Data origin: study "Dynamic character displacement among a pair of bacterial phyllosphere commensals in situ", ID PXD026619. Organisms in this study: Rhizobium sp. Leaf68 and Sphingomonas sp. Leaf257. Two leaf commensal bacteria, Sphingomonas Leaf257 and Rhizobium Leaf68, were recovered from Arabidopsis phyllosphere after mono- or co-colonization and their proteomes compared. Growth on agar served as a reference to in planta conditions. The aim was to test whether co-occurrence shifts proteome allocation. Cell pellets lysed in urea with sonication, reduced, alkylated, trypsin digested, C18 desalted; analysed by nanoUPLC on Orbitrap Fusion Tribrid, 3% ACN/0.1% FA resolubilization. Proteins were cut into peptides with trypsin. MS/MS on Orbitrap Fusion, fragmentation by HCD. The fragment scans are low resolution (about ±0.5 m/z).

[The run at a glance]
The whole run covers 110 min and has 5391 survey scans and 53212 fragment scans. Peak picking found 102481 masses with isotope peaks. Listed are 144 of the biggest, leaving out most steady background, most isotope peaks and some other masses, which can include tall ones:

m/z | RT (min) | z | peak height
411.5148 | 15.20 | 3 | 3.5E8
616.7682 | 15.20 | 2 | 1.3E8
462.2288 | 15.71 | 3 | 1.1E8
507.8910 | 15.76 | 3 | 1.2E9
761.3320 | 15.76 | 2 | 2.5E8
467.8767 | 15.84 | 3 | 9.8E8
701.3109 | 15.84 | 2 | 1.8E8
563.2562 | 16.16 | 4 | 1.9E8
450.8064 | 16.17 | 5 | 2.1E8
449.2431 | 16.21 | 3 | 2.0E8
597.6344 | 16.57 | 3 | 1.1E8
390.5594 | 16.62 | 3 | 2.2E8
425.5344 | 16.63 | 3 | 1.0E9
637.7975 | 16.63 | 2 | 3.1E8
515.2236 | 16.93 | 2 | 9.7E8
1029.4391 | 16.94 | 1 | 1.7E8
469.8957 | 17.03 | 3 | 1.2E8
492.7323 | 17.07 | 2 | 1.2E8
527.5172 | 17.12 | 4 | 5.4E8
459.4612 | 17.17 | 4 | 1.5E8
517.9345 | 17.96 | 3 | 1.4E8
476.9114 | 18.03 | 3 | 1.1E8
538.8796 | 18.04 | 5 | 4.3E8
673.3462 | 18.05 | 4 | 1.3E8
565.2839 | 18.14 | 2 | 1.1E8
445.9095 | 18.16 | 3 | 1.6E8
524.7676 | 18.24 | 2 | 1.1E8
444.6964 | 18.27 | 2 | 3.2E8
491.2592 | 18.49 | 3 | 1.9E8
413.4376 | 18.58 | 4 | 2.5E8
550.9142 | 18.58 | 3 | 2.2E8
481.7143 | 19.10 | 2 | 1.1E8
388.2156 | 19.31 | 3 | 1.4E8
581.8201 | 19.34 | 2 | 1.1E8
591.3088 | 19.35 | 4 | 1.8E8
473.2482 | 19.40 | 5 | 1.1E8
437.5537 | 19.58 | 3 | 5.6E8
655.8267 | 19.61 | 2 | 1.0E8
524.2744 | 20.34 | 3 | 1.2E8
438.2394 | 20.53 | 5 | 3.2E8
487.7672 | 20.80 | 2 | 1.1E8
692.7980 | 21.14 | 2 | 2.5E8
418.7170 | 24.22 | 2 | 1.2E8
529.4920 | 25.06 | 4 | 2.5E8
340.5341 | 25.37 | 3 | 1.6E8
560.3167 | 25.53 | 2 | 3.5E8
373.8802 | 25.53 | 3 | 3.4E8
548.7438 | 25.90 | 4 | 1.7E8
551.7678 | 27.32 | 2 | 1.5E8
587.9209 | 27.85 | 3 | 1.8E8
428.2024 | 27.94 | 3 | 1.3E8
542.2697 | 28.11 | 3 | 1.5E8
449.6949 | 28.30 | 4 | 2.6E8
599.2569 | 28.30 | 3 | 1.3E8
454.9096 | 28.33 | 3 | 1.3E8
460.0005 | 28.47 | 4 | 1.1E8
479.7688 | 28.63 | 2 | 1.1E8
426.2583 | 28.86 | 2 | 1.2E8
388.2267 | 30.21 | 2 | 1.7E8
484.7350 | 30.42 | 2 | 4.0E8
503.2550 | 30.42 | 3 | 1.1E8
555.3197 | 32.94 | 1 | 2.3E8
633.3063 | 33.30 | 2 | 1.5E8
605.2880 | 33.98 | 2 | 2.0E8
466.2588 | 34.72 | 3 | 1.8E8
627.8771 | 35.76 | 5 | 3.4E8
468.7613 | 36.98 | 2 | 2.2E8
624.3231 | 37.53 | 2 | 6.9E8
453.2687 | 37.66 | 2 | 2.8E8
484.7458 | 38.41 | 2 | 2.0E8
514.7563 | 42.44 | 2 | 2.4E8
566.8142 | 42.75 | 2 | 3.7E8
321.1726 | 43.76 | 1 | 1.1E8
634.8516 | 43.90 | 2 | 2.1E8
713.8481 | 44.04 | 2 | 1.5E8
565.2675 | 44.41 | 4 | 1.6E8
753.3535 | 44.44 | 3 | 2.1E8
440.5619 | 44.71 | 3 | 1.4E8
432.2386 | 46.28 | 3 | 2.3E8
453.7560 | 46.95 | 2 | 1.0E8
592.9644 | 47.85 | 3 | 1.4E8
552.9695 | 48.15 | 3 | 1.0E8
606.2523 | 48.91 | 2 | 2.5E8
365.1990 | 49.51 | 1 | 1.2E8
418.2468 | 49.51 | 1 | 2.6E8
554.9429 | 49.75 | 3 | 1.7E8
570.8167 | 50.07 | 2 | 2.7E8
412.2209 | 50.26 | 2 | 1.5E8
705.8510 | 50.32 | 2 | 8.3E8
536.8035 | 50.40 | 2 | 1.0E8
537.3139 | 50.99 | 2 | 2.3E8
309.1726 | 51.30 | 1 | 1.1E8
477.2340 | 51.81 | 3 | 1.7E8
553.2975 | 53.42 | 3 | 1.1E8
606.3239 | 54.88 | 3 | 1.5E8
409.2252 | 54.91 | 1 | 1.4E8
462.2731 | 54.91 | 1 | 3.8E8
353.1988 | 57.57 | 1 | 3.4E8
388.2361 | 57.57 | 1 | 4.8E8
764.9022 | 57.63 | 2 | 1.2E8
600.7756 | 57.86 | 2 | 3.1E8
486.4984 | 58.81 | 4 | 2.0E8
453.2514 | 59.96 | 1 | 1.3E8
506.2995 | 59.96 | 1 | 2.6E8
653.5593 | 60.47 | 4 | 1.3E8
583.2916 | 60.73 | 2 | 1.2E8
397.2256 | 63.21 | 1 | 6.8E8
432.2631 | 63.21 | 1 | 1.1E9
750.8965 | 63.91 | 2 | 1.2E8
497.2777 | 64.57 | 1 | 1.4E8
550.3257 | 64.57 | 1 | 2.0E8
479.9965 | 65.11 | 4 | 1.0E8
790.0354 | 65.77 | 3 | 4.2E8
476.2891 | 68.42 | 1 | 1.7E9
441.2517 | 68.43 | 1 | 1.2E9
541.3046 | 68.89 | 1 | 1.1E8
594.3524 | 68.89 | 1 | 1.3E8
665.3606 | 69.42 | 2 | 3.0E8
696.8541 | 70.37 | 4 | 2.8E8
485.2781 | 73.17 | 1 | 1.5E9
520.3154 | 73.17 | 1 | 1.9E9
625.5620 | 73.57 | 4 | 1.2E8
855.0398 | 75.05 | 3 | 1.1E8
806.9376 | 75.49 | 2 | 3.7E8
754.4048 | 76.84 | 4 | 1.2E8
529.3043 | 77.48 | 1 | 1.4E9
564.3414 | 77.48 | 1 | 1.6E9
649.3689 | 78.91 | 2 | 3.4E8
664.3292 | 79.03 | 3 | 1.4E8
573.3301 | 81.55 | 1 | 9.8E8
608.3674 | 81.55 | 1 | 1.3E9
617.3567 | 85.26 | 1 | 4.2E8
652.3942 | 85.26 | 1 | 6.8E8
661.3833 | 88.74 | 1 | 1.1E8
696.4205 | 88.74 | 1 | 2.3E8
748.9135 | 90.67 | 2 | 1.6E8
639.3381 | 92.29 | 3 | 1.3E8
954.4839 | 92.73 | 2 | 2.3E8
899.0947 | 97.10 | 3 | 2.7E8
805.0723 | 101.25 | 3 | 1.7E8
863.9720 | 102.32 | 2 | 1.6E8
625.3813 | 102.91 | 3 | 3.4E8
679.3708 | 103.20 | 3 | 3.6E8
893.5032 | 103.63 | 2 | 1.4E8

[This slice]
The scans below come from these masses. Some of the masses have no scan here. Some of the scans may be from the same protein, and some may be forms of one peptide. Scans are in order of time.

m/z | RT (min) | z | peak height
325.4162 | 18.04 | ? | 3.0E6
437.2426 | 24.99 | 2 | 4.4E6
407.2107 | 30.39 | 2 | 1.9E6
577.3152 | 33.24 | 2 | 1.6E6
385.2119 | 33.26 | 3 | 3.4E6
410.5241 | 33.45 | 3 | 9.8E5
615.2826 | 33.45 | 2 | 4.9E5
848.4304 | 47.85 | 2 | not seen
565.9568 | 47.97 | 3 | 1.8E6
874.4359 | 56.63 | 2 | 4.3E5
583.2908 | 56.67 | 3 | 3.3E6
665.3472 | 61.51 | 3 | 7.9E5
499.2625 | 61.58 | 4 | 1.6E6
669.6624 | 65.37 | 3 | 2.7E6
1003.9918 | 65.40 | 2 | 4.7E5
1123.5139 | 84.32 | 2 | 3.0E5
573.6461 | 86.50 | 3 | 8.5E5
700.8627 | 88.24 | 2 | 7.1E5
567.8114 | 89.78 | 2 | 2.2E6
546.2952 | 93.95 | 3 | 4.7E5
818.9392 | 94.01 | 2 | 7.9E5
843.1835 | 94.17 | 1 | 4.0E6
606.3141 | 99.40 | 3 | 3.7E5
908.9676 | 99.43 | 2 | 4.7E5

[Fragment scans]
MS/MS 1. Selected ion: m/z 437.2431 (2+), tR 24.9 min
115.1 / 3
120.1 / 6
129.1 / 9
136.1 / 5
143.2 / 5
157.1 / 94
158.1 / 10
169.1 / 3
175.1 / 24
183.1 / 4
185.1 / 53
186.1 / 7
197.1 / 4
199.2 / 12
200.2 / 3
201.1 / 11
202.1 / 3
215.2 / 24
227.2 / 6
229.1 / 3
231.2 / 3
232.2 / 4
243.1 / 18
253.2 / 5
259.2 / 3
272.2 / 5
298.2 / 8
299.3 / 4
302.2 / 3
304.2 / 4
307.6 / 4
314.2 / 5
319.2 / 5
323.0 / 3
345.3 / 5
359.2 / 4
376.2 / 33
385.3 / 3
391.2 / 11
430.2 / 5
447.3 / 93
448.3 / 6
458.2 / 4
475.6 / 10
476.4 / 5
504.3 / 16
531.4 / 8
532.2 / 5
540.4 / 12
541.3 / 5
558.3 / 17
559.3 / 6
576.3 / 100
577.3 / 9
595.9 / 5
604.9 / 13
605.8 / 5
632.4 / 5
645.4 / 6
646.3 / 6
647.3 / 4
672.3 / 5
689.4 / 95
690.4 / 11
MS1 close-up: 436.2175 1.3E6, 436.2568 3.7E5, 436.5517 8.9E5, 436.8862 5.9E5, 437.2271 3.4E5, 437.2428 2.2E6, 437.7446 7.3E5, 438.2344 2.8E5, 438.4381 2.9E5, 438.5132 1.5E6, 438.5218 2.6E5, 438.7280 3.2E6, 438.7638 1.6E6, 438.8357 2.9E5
Call: ALIEAGSGR
Conf.: 0.99
Other candidates: none
Source protein: phosphoenolpyruvate--protein phosphotransferase (ptsP, A0ABU5LUF7, Sphingomonas sanguinis)
Peaks accounted for:
175.1 y1
232.2 y2
319.2 y3
376.2 y4
447.3 y5
576.3 y6
689.4 y7
185.1 b2
298.2 b3
302.2 y3-NH3
430.2 y5-NH3
558.3 y6-H2O
672.3 y7-NH3
157.1 a2 or y1-H2O
215.2 y2-NH3 or y5-H2O 2+
448.3 y5 13C
577.3 y6 13C
690.4 y7 13C

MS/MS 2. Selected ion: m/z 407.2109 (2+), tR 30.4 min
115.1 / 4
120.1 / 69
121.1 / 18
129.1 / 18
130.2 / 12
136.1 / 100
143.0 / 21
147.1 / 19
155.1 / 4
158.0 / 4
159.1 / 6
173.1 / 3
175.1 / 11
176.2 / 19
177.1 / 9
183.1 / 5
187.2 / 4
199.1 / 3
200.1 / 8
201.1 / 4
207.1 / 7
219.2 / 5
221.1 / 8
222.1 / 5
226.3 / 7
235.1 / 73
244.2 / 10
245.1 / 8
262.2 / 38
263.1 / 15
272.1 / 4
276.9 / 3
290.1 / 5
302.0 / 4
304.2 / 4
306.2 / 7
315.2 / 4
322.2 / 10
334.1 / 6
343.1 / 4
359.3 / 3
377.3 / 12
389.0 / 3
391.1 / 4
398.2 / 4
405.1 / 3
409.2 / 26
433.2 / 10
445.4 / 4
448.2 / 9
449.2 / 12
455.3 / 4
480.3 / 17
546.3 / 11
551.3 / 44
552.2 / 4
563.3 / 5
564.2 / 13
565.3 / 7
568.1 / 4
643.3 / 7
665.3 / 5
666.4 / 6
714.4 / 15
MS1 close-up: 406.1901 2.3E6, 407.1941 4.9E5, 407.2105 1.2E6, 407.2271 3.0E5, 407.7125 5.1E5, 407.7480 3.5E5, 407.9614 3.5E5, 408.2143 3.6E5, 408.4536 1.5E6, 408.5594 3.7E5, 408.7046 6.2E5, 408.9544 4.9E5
Call: VYAAFDK
Conf.: 0.99
Other candidates: none
Source protein: phosphoenolpyruvate--protein phosphotransferase (ptsP, A0ABU5LUF7, Sphingomonas sanguinis)
Peaks accounted for:
147.1 y1
262.2 y2
409.2 y3
480.3 y4
551.3 y5
714.4 y6
334.1 b3
129.1 y1-H2O
244.2 y2-H2O
235.1 a2
306.2 a3
120.1 immonium F
136.1 immonium Y

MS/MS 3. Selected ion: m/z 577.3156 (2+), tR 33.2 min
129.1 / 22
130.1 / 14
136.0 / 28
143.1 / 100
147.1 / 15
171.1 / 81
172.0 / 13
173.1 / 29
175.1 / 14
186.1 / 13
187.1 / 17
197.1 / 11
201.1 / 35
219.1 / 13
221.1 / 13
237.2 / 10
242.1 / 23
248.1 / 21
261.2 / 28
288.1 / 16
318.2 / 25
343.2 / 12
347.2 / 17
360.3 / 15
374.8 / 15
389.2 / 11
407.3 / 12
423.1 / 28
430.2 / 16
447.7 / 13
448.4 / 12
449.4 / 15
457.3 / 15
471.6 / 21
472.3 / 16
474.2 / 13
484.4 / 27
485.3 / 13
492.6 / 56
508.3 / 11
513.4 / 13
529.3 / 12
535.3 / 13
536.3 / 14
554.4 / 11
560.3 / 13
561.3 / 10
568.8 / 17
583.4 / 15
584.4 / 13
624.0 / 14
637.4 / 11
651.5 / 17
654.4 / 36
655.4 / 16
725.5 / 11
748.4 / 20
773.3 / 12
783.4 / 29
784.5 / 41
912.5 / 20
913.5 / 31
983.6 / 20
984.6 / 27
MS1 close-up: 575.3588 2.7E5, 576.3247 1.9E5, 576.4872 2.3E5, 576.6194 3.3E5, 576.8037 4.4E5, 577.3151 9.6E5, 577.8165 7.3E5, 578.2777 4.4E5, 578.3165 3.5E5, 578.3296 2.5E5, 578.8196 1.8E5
Call: GLAEEAVHVTK
Conf.: 0.99
Other candidates: none
Source protein: phosphoenolpyruvate--protein phosphotransferase (ptsP, A0ABU5LUF7, Sphingomonas sanguinis)
Peaks accounted for:
147.1 y1
248.1 y2
347.2 y3
484.4 y4
583.4 y5
654.4 y6
783.4 y7
912.5 y8
983.6 y9
492.6 y9 2+
171.1 b2
242.1 b3
637.4 y6-NH3
143.1 a2
343.2 a4
655.4 y6 13C

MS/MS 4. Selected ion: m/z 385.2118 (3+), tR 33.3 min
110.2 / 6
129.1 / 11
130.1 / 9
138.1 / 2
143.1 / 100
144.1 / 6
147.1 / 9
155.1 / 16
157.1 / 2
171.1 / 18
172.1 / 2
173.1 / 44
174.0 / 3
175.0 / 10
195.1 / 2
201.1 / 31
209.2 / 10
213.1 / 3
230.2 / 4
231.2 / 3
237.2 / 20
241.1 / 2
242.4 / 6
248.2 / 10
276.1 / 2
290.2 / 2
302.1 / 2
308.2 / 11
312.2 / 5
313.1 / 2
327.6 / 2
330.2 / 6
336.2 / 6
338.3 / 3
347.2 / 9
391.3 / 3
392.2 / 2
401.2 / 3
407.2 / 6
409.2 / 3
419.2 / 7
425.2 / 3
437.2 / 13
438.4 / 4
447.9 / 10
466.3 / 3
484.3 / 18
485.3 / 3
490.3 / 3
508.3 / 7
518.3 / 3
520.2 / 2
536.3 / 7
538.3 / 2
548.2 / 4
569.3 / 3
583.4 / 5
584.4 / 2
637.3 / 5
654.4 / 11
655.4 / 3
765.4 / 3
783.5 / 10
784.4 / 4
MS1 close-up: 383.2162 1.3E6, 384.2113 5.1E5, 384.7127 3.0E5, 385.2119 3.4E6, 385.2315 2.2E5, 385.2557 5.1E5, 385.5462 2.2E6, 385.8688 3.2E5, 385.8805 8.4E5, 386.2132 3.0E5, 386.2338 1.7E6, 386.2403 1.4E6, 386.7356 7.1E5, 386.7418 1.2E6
Same neutral mass as scan 3, in a different charge state and at about the same time. The peaks in common include that scan's b2, y1, y2, y3, y4, y5, y6 and y7.
Call: GLAEEAVHVTK
Conf.: 0.99
Other candidates: none
Source protein: phosphoenolpyruvate--protein phosphotransferase (ptsP, A0ABU5LUF7, Sphingomonas sanguinis)
Peaks accounted for:
147.1 y1
248.2 y2
347.2 y3
484.3 y4
583.4 y5
654.4 y6
783.5 y7
171.1 b2
129.1 y1-H2O
466.3 y4-H2O
447.9 y8-H2O 2+
143.1 a2
485.3 y4 13C
584.4 y5 13C
655.4 y6 13C
784.4 y7 13C

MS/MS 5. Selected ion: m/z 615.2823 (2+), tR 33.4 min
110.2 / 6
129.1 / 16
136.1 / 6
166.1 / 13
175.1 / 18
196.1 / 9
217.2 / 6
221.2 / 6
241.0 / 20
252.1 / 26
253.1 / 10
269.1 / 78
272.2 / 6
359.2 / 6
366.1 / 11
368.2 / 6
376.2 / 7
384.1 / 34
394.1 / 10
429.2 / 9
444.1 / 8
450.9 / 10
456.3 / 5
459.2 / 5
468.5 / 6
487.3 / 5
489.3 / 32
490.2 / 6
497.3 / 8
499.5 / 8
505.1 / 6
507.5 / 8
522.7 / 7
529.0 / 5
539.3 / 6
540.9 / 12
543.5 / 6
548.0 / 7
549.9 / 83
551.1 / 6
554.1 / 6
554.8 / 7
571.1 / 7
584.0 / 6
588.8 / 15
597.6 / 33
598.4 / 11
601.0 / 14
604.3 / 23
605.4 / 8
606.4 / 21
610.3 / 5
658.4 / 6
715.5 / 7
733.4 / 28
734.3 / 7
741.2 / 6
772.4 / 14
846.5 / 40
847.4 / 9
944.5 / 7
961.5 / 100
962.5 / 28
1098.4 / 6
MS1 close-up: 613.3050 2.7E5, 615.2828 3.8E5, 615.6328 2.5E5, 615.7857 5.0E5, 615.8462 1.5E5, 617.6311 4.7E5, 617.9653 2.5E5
Call: MHDLEDLSNR
Conf.: 0.99
Other candidates: none
Source protein: phosphoenolpyruvate--protein phosphotransferase (ptsP, A0ABU5LUF7, Sphingomonas sanguinis)
Peaks accounted for:
175.1 y1
376.2 y3
489.3 y4
604.3 y5
733.4 y6
846.5 y7
961.5 y8
1098.4 y9
549.9 y9 2+
269.1 b2
384.1 b3
497.3 b4
741.2 b6
272.2 y2-NH3
359.2 y3-NH3
715.5 y6-H2O
944.5 y8-NH3
540.9 y9-H2O 2+
252.1 b2-NH3
366.1 b3-H2O
241.0 a2
606.4 parent-H2O 2+
490.2 y4 13C
605.4 y5 13C
734.3 y6 13C
847.4 y7 13C
962.5 y8 13C

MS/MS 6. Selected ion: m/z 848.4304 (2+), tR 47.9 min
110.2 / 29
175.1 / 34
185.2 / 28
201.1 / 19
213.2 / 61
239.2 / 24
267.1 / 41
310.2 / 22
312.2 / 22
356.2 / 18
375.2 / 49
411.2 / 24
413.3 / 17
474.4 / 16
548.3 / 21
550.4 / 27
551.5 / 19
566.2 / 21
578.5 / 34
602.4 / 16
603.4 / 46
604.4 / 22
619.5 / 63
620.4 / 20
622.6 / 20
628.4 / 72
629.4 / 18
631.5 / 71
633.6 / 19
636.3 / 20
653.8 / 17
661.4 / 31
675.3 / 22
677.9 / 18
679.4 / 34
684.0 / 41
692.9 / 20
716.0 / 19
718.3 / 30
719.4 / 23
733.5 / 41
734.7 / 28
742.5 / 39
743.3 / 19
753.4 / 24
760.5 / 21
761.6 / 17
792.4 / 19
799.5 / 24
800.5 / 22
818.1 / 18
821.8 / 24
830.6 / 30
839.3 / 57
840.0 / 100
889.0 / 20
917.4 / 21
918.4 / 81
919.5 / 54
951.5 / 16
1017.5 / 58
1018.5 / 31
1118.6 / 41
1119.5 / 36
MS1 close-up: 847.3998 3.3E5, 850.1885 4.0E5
Call: IVVEHTVAEDIDAER
Conf.: 0.99
Other candidates: none
Source protein: phosphoenolpyruvate--protein phosphotransferase (ptsP, A0ABU5LUF7, Sphingomonas sanguinis)
Peaks accounted for:
175.1 y1
375.2 y3
603.4 y5
718.3 y6
918.4 y8
1017.5 y9
1118.6 y10
628.4 y11 2+
692.9 y12 2+
742.5 y13 2+
213.2 b2
312.2 b3
578.5 b5
679.4 b6
760.5 b7-H2O
185.2 a2
413.3 a4
550.4 a5
661.4 b6-H2O or b12 2+
839.3 parent-H2O 2+
604.4 y5 13C
919.5 y8 13C
1018.5 y9 13C
1119.5 y10 13C

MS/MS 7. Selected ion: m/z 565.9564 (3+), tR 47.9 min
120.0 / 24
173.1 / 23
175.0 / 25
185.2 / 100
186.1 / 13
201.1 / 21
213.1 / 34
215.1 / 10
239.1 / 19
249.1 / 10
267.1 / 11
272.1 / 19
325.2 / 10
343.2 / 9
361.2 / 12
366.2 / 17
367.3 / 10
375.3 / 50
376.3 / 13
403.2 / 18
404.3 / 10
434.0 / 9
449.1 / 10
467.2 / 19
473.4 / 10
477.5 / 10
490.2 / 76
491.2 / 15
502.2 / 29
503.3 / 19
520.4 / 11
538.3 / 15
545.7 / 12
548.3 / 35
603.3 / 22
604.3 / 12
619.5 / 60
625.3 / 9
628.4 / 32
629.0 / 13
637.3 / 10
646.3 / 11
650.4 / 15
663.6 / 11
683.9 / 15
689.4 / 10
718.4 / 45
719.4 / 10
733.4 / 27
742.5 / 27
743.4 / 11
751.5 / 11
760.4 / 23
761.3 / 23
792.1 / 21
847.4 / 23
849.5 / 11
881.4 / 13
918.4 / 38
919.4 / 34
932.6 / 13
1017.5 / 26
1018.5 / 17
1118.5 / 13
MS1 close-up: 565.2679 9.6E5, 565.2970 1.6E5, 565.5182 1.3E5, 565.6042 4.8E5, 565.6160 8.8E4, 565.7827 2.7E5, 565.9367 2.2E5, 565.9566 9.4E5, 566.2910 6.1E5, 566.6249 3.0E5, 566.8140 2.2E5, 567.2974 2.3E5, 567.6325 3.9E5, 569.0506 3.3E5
Same neutral mass as scan 6, in a different charge state and at about the same time. The peaks in common include scan 6's y3, y5, y6, y8, y9, y10, y11 2+ and y13 2+.
Call: IVVEHTVAEDIDAER
Conf.: 0.99
Other candidates: none
Source protein: phosphoenolpyruvate--protein phosphotransferase (ptsP, A0ABU5LUF7, Sphingomonas sanguinis)
Peaks accounted for:
175.0 y1
375.3 y3
490.2 y4
603.3 y5
718.4 y6
847.4 y7
918.4 y8
1017.5 y9
1118.5 y10
628.4 y11 2+
742.5 y13 2+
792.1 y14 2+
213.1 b2
849.5 b8
761.3 b14 2+
619.5 y11-H2O 2+
760.4 b7-H2O
538.3 b10-H2O 2+
185.2 a2
376.3 y3 13C
491.2 y4 13C
719.4 y6 13C
1018.5 y9 13C

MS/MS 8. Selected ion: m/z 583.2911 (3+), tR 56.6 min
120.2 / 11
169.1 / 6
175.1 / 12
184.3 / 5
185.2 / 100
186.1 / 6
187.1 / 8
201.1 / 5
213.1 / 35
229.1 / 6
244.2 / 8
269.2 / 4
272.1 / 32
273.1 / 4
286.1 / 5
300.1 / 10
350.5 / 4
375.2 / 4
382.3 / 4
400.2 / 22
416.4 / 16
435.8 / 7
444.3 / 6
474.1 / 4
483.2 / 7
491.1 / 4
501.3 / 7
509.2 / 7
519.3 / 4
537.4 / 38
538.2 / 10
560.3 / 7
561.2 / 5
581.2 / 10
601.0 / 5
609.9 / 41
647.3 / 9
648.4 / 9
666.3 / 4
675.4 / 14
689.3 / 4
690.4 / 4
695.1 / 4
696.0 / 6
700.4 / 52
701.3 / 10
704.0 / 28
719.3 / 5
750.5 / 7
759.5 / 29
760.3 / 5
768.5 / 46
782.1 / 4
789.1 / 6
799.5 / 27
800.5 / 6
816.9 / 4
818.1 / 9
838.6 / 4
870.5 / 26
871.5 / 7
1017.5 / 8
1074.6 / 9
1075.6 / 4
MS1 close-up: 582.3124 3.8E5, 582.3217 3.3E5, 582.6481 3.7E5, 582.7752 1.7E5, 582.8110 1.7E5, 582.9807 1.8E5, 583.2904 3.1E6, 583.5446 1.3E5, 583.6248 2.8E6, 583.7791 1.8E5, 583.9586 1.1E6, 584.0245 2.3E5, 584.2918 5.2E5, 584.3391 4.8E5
Call: LVEGMGSGFAVYHQPR
Conf.: 0.99
Other candidates: none
Source protein: phosphoenolpyruvate--protein phosphotransferase (ptsP, A0ABU5LUF7, Sphingomonas sanguinis)
Peaks accounted for:
175.1 y1
272.1 y2
400.2 y3
537.4 y4
269.2 y4 2+
700.4 y5
799.5 y6
870.5 y7
435.8 y7 2+
1017.5 y8
509.2 y8 2+
1074.6 y9
581.2 y10 2+
609.9 y11 2+
675.4 y12 2+
704.0 y13 2+
768.5 y14 2+
818.1 y15 2+
213.1 b2
519.3 y4-H2O
759.5 y14-H2O 2+
185.2 a2
120.2 immonium F
538.2 y4 13C
701.3 y5 13C
800.5 y6 13C
871.5 y7 13C
1075.6 y9 13C

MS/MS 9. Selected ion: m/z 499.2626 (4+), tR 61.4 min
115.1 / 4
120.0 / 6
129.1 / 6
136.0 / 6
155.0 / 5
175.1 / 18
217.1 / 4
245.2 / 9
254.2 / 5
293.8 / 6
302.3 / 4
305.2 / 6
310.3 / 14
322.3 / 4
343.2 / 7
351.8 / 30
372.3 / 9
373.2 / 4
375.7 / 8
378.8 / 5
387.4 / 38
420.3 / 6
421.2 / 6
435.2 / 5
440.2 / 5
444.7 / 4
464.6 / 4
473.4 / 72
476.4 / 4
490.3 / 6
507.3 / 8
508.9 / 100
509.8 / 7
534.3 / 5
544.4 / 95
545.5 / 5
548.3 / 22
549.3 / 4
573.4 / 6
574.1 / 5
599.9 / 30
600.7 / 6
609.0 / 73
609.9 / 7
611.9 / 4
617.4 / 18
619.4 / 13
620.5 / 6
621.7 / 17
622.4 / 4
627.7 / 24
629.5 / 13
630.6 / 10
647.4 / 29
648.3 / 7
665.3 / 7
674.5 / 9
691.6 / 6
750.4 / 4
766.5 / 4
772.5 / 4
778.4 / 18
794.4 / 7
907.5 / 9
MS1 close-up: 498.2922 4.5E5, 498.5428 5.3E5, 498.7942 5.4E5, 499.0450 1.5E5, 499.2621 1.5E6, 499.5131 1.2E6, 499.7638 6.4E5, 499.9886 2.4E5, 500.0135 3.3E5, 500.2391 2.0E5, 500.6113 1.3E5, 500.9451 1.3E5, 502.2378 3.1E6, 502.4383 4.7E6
Call: LYRDVMEAAGDRPVVFR
Conf.: 0.99
Other candidates: none
Source protein: phosphoenolpyruvate--protein phosphotransferase (ptsP, A0ABU5LUF7, Sphingomonas sanguinis)
Peaks accounted for:
175.1 y1
322.3 y2
421.2 y3
617.4 y5
387.4 y6 2+
473.4 y8 2+
508.9 y9 2+
544.4 y10 2+
609.0 y11 2+
674.5 y12 2+
627.7 y16 3+
217.1 b3 2+
548.3 b4
647.4 b5
778.4 b6
907.5 b7
305.2 y2-NH3
599.9 y11-H2O 2+
619.4 a5
120.0 immonium F
136.0 immonium Y
549.3 b4 13C
648.3 b5 13C

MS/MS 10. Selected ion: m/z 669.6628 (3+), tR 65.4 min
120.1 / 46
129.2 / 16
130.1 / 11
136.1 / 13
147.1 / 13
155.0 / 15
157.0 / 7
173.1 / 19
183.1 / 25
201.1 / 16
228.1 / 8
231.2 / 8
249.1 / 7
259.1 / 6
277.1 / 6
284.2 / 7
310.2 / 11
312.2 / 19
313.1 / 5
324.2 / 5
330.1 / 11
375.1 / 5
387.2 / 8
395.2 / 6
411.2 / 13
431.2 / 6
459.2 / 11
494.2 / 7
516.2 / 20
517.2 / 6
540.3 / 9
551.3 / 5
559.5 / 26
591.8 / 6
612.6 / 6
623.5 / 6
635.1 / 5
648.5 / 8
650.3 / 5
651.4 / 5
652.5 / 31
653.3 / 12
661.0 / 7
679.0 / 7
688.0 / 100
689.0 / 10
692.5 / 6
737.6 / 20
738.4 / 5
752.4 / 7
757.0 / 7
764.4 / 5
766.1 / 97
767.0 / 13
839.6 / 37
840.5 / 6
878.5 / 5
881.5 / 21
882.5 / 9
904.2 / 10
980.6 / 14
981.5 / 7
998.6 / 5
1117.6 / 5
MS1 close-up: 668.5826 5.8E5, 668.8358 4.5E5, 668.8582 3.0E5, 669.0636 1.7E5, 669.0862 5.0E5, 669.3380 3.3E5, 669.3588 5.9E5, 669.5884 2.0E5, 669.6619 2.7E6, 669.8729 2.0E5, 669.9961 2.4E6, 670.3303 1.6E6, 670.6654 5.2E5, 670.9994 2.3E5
Call: EAEFGVAGEHVEVIETYK
Conf.: 0.99
Other candidates: none
Source protein: phosphoenolpyruvate--protein phosphotransferase (ptsP, A0ABU5LUF7, Sphingomonas sanguinis)
Peaks accounted for:
147.1 y1
310.2 y2
411.2 y3
540.3 y4
653.3 y5
752.4 y6
881.5 y7
980.6 y8
1117.6 y9
559.5 y9 2+
652.5 y11 2+
688.0 y12 2+
737.6 y13 2+
766.1 y14 2+
839.6 y15 2+
904.2 y16 2+
201.1 b2
330.1 b3
129.2 y1-H2O
679.0 y12-H2O 2+
757.0 y14-H2O 2+
183.1 b2-H2O
312.2 b3-H2O
516.2 b5-H2O
173.1 a2
459.2 b4-H2O or y12 3+
120.1 immonium F
136.1 immonium Y
517.2 b5-H2O 13C
882.5 y7 13C
981.5 y8 13C

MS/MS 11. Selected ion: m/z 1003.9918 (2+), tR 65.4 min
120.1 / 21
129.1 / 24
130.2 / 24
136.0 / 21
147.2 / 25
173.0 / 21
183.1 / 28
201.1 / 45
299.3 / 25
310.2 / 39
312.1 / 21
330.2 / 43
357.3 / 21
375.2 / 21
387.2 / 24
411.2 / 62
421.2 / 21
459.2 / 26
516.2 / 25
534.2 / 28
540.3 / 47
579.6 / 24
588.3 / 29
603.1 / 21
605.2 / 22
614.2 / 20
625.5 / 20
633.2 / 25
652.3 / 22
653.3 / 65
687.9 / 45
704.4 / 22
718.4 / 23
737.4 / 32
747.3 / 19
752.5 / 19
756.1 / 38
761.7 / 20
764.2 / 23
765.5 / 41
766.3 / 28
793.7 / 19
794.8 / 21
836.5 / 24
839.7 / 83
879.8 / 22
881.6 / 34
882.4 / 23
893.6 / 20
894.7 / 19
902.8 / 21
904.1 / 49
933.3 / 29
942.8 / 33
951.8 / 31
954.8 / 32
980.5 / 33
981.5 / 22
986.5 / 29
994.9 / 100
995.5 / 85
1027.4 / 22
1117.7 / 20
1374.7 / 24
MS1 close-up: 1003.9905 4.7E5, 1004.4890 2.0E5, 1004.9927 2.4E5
The same neutral mass as scan 10, in a different charge state and at about the same time. Shared peaks include scan 10's y7, y8, y9, y11 2+, y12 2+, y13 2+, y15 2+ and y16 2+.
Call: EAEFGVAGEHVEVIETYK
Conf.: 0.99
Other candidates: none
Source protein: phosphoenolpyruvate--protein phosphotransferase (ptsP, A0ABU5LUF7, Sphingomonas sanguinis)
Peaks accounted for:
147.2 y1
310.2 y2
411.2 y3
540.3 y4
653.3 y5
752.5 y6
881.6 y7
980.5 y8
1117.7 y9
652.3 y11 2+
1374.7 y12
687.9 y12 2+
737.4 y13 2+
839.7 y15 2+
904.1 y16 2+
201.1 b2
330.2 b3
534.2 b5
633.2 b6
704.4 b7
1027.4 b10
129.1 y1-H2O
183.1 b2-H2O
312.1 b3-H2O
459.2 b4-H2O
516.2 b5-H2O
173.0 a2
605.2 a6
994.9 parent-H2O 2+
120.1 immonium F
136.0 immonium Y
981.5 y8 13C

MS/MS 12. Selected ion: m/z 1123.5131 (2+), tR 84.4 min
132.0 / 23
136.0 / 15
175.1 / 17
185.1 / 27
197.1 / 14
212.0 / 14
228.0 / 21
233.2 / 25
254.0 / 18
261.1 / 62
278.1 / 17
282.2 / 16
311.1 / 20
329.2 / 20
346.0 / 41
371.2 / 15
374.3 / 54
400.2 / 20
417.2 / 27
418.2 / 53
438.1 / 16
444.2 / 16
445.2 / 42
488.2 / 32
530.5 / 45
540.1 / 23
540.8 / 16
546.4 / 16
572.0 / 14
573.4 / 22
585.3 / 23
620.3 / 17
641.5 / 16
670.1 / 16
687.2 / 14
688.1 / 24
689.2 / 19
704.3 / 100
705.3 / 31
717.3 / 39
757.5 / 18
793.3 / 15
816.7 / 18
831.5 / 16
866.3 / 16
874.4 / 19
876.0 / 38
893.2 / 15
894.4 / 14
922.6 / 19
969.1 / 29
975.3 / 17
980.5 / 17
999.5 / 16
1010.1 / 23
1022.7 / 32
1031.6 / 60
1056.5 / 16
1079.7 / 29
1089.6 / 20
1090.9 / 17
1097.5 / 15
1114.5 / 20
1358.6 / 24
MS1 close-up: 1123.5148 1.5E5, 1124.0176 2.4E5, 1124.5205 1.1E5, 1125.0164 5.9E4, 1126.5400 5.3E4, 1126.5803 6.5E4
Call: ALPYLNTDPGDEENPAMGWR
Conf.: 0.99
Other candidates: none
Source protein: a variant or close relative of phosphoenolpyruvate--protein phosphotransferase (ptsP, A0ABU5LUF7, Sphingomonas sanguinis)
Peaks accounted for:
175.1 y1
418.2 y3
620.3 y5
717.3 y6
831.5 y7
1089.6 y9
1358.6 y12
1031.6 y18 2+
185.1 b2
282.2 b3
445.2 b4
400.2 y3-H2O
417.2 a4
1114.5 parent-H2O 2+
136.0 immonium Y

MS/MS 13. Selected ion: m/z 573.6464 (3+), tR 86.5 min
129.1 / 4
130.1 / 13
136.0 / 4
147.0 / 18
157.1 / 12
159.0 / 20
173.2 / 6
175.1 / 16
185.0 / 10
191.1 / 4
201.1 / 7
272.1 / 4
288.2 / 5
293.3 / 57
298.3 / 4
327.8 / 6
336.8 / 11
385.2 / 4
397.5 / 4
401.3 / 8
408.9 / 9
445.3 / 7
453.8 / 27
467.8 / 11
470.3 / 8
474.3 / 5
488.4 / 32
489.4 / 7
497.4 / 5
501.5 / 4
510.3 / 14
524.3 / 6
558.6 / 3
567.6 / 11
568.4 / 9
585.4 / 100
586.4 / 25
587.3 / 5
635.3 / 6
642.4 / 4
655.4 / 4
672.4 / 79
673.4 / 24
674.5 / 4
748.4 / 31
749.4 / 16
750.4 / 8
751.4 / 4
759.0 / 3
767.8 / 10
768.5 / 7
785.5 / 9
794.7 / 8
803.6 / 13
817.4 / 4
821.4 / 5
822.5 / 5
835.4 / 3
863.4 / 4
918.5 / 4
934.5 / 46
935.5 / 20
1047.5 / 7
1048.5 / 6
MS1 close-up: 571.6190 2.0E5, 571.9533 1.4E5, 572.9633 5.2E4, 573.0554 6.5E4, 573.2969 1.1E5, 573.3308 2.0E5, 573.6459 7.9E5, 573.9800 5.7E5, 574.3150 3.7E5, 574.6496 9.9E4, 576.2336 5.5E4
Call: LAERYDWLSPSILR
Conf.: 0.99
Other candidates: none
Source protein: phosphoenolpyruvate--protein phosphotransferase (ptsP, A0ABU5LUF7, Sphingomonas sanguinis)
Peaks accounted for:
175.1 y1
288.2 y2
401.3 y3
488.4 y4
585.4 y5
293.3 y5 2+
672.4 y6
336.8 y6 2+
785.5 y7
767.8 y12 2+
803.6 y13 2+
185.0 b2
748.4 b6
934.5 b7
467.8 b7 2+
1047.5 b8
524.3 b8 2+
655.4 y6-NH3
794.7 y13-H2O 2+
157.1 a2 or y1-H2O
136.0 immonium Y
159.0 immonium W
489.4 y4 13C
586.4 y5 13C
673.4 y6 13C
749.4 b6 13C
935.5 b7 13C
1048.5 b8 13C

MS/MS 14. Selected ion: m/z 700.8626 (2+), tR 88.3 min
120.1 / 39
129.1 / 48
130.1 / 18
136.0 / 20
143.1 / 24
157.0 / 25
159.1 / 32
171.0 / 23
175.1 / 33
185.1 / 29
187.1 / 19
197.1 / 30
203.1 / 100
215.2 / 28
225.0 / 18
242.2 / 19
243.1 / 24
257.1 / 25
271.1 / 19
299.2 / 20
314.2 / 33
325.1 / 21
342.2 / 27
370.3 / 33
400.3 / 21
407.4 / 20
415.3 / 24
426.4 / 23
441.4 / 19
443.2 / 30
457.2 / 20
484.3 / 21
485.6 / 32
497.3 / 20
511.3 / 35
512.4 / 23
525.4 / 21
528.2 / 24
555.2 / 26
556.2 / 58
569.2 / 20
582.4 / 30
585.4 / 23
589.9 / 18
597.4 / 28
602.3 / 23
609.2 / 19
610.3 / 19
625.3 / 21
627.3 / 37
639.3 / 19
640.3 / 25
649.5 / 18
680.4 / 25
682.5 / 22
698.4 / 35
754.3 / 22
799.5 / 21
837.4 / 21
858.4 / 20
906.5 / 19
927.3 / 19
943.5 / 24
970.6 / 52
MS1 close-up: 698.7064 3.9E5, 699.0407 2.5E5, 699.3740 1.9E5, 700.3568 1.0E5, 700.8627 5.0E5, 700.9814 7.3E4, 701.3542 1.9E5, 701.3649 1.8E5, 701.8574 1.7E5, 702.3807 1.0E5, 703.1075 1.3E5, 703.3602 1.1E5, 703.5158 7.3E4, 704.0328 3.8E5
Call: GALGAWAATNGVELA
Conf.: 0.99
Other candidates: none
Source protein: phosphoenolpyruvate--protein phosphotransferase (ptsP, A0ABU5LUF7, Sphingomonas sanguinis)
Peaks accounted for:
203.1 y2
602.3 y6
129.1 b2
242.2 b3
299.2 b4
370.3 b5
556.2 b6
627.3 b7
698.4 b8
799.5 b9
970.6 b11
185.1 y2-H2O
680.4 b8-H2O
342.2 a5
159.1 immonium W

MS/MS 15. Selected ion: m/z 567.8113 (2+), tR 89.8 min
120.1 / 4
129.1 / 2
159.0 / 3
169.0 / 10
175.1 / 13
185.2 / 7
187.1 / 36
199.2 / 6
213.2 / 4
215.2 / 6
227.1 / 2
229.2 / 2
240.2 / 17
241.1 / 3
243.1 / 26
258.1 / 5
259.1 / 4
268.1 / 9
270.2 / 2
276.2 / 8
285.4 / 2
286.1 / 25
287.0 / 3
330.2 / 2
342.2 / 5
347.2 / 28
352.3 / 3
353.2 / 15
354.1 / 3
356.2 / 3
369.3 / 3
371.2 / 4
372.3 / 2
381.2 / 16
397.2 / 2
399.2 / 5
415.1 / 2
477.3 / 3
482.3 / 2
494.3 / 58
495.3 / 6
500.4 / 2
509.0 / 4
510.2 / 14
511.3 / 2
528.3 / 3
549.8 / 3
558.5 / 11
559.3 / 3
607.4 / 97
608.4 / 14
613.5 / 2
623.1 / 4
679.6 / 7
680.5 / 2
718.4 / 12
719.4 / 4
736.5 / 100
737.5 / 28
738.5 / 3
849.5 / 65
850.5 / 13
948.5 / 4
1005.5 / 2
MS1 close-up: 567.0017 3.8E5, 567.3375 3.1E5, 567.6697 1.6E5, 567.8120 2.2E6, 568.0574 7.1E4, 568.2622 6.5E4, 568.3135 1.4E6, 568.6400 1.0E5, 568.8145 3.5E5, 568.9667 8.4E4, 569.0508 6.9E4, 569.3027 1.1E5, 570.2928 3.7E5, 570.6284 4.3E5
Call: EGVLELFATR
Conf.: 0.99
Other candidates: none
Source protein: phosphoenolpyruvate--protein phosphotransferase (ptsP, A0ABU5LUF7, Sphingomonas sanguinis)
Peaks accounted for:
175.1 y1
276.2 y2
347.2 y3
494.3 y4
607.4 y5
736.5 y6
849.5 y7
948.5 y8
187.1 b2
286.1 b3
399.2 b4
528.3 b5
330.2 y3-NH3
477.3 y4-NH3
718.4 y6-H2O
169.0 b2-H2O
268.1 b3-H2O
381.2 b4-H2O
510.2 b5-H2O
159.0 a2
371.2 a4
120.1 immonium F
495.3 y4 13C
511.3 b5-H2O 13C
608.4 y5 13C
737.5 y6 13C
850.5 y7 13C

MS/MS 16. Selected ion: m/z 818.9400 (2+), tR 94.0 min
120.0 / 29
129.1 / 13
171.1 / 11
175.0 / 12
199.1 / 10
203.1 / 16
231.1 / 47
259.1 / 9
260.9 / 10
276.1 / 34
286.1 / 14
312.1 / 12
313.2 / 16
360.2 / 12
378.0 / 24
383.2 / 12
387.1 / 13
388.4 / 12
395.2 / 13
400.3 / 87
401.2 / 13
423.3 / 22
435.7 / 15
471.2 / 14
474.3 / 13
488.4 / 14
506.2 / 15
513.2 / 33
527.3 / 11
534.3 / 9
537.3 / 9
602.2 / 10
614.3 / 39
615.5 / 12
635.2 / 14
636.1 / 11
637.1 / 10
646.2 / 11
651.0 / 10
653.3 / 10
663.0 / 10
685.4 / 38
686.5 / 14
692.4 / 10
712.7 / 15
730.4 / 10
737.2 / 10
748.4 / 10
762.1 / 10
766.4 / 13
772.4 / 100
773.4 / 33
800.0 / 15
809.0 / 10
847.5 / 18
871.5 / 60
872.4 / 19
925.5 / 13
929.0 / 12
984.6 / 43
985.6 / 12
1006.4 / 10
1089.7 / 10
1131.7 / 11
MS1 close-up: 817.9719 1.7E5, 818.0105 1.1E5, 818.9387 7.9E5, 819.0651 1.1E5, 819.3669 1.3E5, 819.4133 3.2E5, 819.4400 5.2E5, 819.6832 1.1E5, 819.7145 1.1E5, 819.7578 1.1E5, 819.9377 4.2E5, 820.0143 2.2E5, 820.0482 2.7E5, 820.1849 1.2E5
Call: TEFQFLVSATLPQR
Conf.: 0.99
Other candidates: none
Source protein: phosphoenolpyruvate--protein phosphotransferase (ptsP, A0ABU5LUF7, Sphingomonas sanguinis)
Peaks accounted for:
175.0 y1
400.3 y3
513.2 y4
614.3 y5
685.4 y6
772.4 y7
871.5 y8
984.6 y9
1131.7 y10
231.1 b2
506.2 b4
653.3 b5
766.4 b6
286.1 y2-NH3
383.2 y3-NH3
360.2 b3-H2O
748.4 b6-H2O
847.5 b7-H2O
1006.4 b9-NH3
203.1 a2
120.0 immonium F
401.2 y3 13C
686.5 y6 13C
773.4 y7 13C
872.4 y8 13C
985.6 y9 13C

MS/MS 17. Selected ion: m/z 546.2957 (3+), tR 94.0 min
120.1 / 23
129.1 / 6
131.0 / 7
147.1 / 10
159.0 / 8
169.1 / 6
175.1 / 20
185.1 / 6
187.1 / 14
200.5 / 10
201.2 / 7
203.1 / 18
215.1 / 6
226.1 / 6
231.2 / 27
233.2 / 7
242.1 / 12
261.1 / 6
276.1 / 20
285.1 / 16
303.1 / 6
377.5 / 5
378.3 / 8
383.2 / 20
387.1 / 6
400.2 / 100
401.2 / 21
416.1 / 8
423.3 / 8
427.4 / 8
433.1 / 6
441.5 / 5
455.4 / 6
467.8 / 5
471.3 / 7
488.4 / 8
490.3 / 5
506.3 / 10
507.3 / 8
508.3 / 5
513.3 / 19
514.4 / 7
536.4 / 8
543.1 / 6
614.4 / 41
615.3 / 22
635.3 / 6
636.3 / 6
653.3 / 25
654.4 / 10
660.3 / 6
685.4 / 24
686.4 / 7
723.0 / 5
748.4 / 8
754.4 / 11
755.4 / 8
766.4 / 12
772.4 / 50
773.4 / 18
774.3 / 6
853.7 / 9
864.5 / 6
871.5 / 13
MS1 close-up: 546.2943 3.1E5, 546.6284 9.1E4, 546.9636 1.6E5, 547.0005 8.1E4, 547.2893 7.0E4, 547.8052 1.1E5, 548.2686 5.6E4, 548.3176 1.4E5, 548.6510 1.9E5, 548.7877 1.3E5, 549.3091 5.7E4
Same neutral mass as scan 16, at another charge and at about the same time. Recurring here: scan 16's b6, y1, y3, y4, y5, y6, y7 and y8.
Call: TEFQFLVSATLPQR
Conf.: 0.99
Other candidates: none
Source protein: phosphoenolpyruvate--protein phosphotransferase (ptsP, A0ABU5LUF7, Sphingomonas sanguinis)
Peaks accounted for:
175.1 y1
400.2 y3
513.3 y4
614.4 y5
685.4 y6
772.4 y7
871.5 y8
231.2 b2
506.3 b4
653.3 b5
766.4 b6
285.1 y2-H2O
383.2 y3-NH3
427.4 y8-H2O 2+
635.3 b5-H2O
636.3 b5-NH3
748.4 b6-H2O
467.8 b8-H2O 2+
723.0 b13-H2O 2+
203.1 a2
120.1 immonium F
401.2 y3 13C
514.4 y4 13C
615.3 y5 13C
654.4 b5 13C
686.4 y6 13C
773.4 y7 13C

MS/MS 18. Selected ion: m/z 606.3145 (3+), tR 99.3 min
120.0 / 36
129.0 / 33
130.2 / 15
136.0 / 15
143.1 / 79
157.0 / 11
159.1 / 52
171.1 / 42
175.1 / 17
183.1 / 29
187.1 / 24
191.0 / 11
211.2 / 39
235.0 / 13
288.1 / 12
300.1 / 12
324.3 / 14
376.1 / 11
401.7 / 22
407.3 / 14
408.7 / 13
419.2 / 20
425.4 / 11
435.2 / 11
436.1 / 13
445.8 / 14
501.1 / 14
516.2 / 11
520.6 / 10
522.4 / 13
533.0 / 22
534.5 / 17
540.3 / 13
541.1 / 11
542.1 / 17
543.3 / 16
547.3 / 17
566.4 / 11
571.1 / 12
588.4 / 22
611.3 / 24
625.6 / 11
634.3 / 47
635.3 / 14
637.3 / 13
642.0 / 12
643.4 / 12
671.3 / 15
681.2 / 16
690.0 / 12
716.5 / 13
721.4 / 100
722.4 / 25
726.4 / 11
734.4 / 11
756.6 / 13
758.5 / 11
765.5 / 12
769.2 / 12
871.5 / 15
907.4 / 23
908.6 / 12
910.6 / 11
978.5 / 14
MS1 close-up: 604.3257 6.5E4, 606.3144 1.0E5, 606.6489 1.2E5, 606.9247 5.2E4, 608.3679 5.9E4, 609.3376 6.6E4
Call: GLEPILTDAWSSQMIR
Conf.: 0.99
Other candidates: none
Source protein: TPM domain-containing protein (HLV41_11895, A0A7Y7QWK1, Sphingomonas sanguinis)
Peaks accounted for:
175.1 y1
288.1 y2
419.2 y3
547.3 y4
634.3 y5
721.4 y6
907.4 y7
978.5 y8
171.1 b2
300.1 b3
910.6 b9
765.5 b14 2+
143.1 a2
159.1 immonium W
635.3 y5 13C
722.4 y6 13C
908.6 y7 13C

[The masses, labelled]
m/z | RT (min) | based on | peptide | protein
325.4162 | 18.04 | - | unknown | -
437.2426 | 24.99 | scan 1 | ALIEAGSGR | ptsP
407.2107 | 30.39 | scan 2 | VYAAFDK | ptsP
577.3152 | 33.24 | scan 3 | GLAEEAVHVTK | ptsP
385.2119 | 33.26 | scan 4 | GLAEEAVHVTK | ptsP
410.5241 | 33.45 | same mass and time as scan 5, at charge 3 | MHDLEDLSNR | ptsP
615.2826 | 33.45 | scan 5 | MHDLEDLSNR | ptsP
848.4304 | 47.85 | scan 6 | IVVEHTVAEDIDAER | ptsP
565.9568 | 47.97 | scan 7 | IVVEHTVAEDIDAER | ptsP
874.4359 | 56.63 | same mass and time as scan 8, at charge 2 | LVEGMGSGFAVYHQPR | ptsP
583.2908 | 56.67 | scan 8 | LVEGMGSGFAVYHQPR | ptsP
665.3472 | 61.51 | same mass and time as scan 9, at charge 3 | LYRDVMEAAGDRPVVFR | ptsP
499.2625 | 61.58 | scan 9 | LYRDVMEAAGDRPVVFR | ptsP
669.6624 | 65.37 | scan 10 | EAEFGVAGEHVEVIETYK | ptsP
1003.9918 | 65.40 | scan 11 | EAEFGVAGEHVEVIETYK | ptsP
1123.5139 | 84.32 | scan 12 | ALPYLNTDPGDEENPAMGWR | a variant or close relative of ptsP
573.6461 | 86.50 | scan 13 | LAERYDWLSPSILR | ptsP
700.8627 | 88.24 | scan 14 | GALGAWAATNGVELA | ptsP
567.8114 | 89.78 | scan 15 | EGVLELFATR | ptsP
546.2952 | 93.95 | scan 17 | TEFQFLVSATLPQR | ptsP
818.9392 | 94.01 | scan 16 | TEFQFLVSATLPQR | ptsP
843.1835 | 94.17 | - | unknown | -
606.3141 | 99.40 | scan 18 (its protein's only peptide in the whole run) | GLEPILTDAWSSQMIR | TPM domain-containing protein (A0A7Y7QWK1) (rests on one peptide)
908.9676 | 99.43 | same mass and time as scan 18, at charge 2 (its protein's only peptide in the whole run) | GLEPILTDAWSSQMIR | TPM domain-containing protein (A0A7Y7QWK1) (rests on one peptide)

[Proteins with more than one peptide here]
- Scans 1, 2, 3, 4, 5, 6, 7, 8, 9, 10, 11, 12, 13, 14, 15, 16 and 17: 13 peptides of phosphoenolpyruvate--protein phosphotransferase (ptsP, A0ABU5LUF7, Sphingomonas sanguinis) or of its close relatives.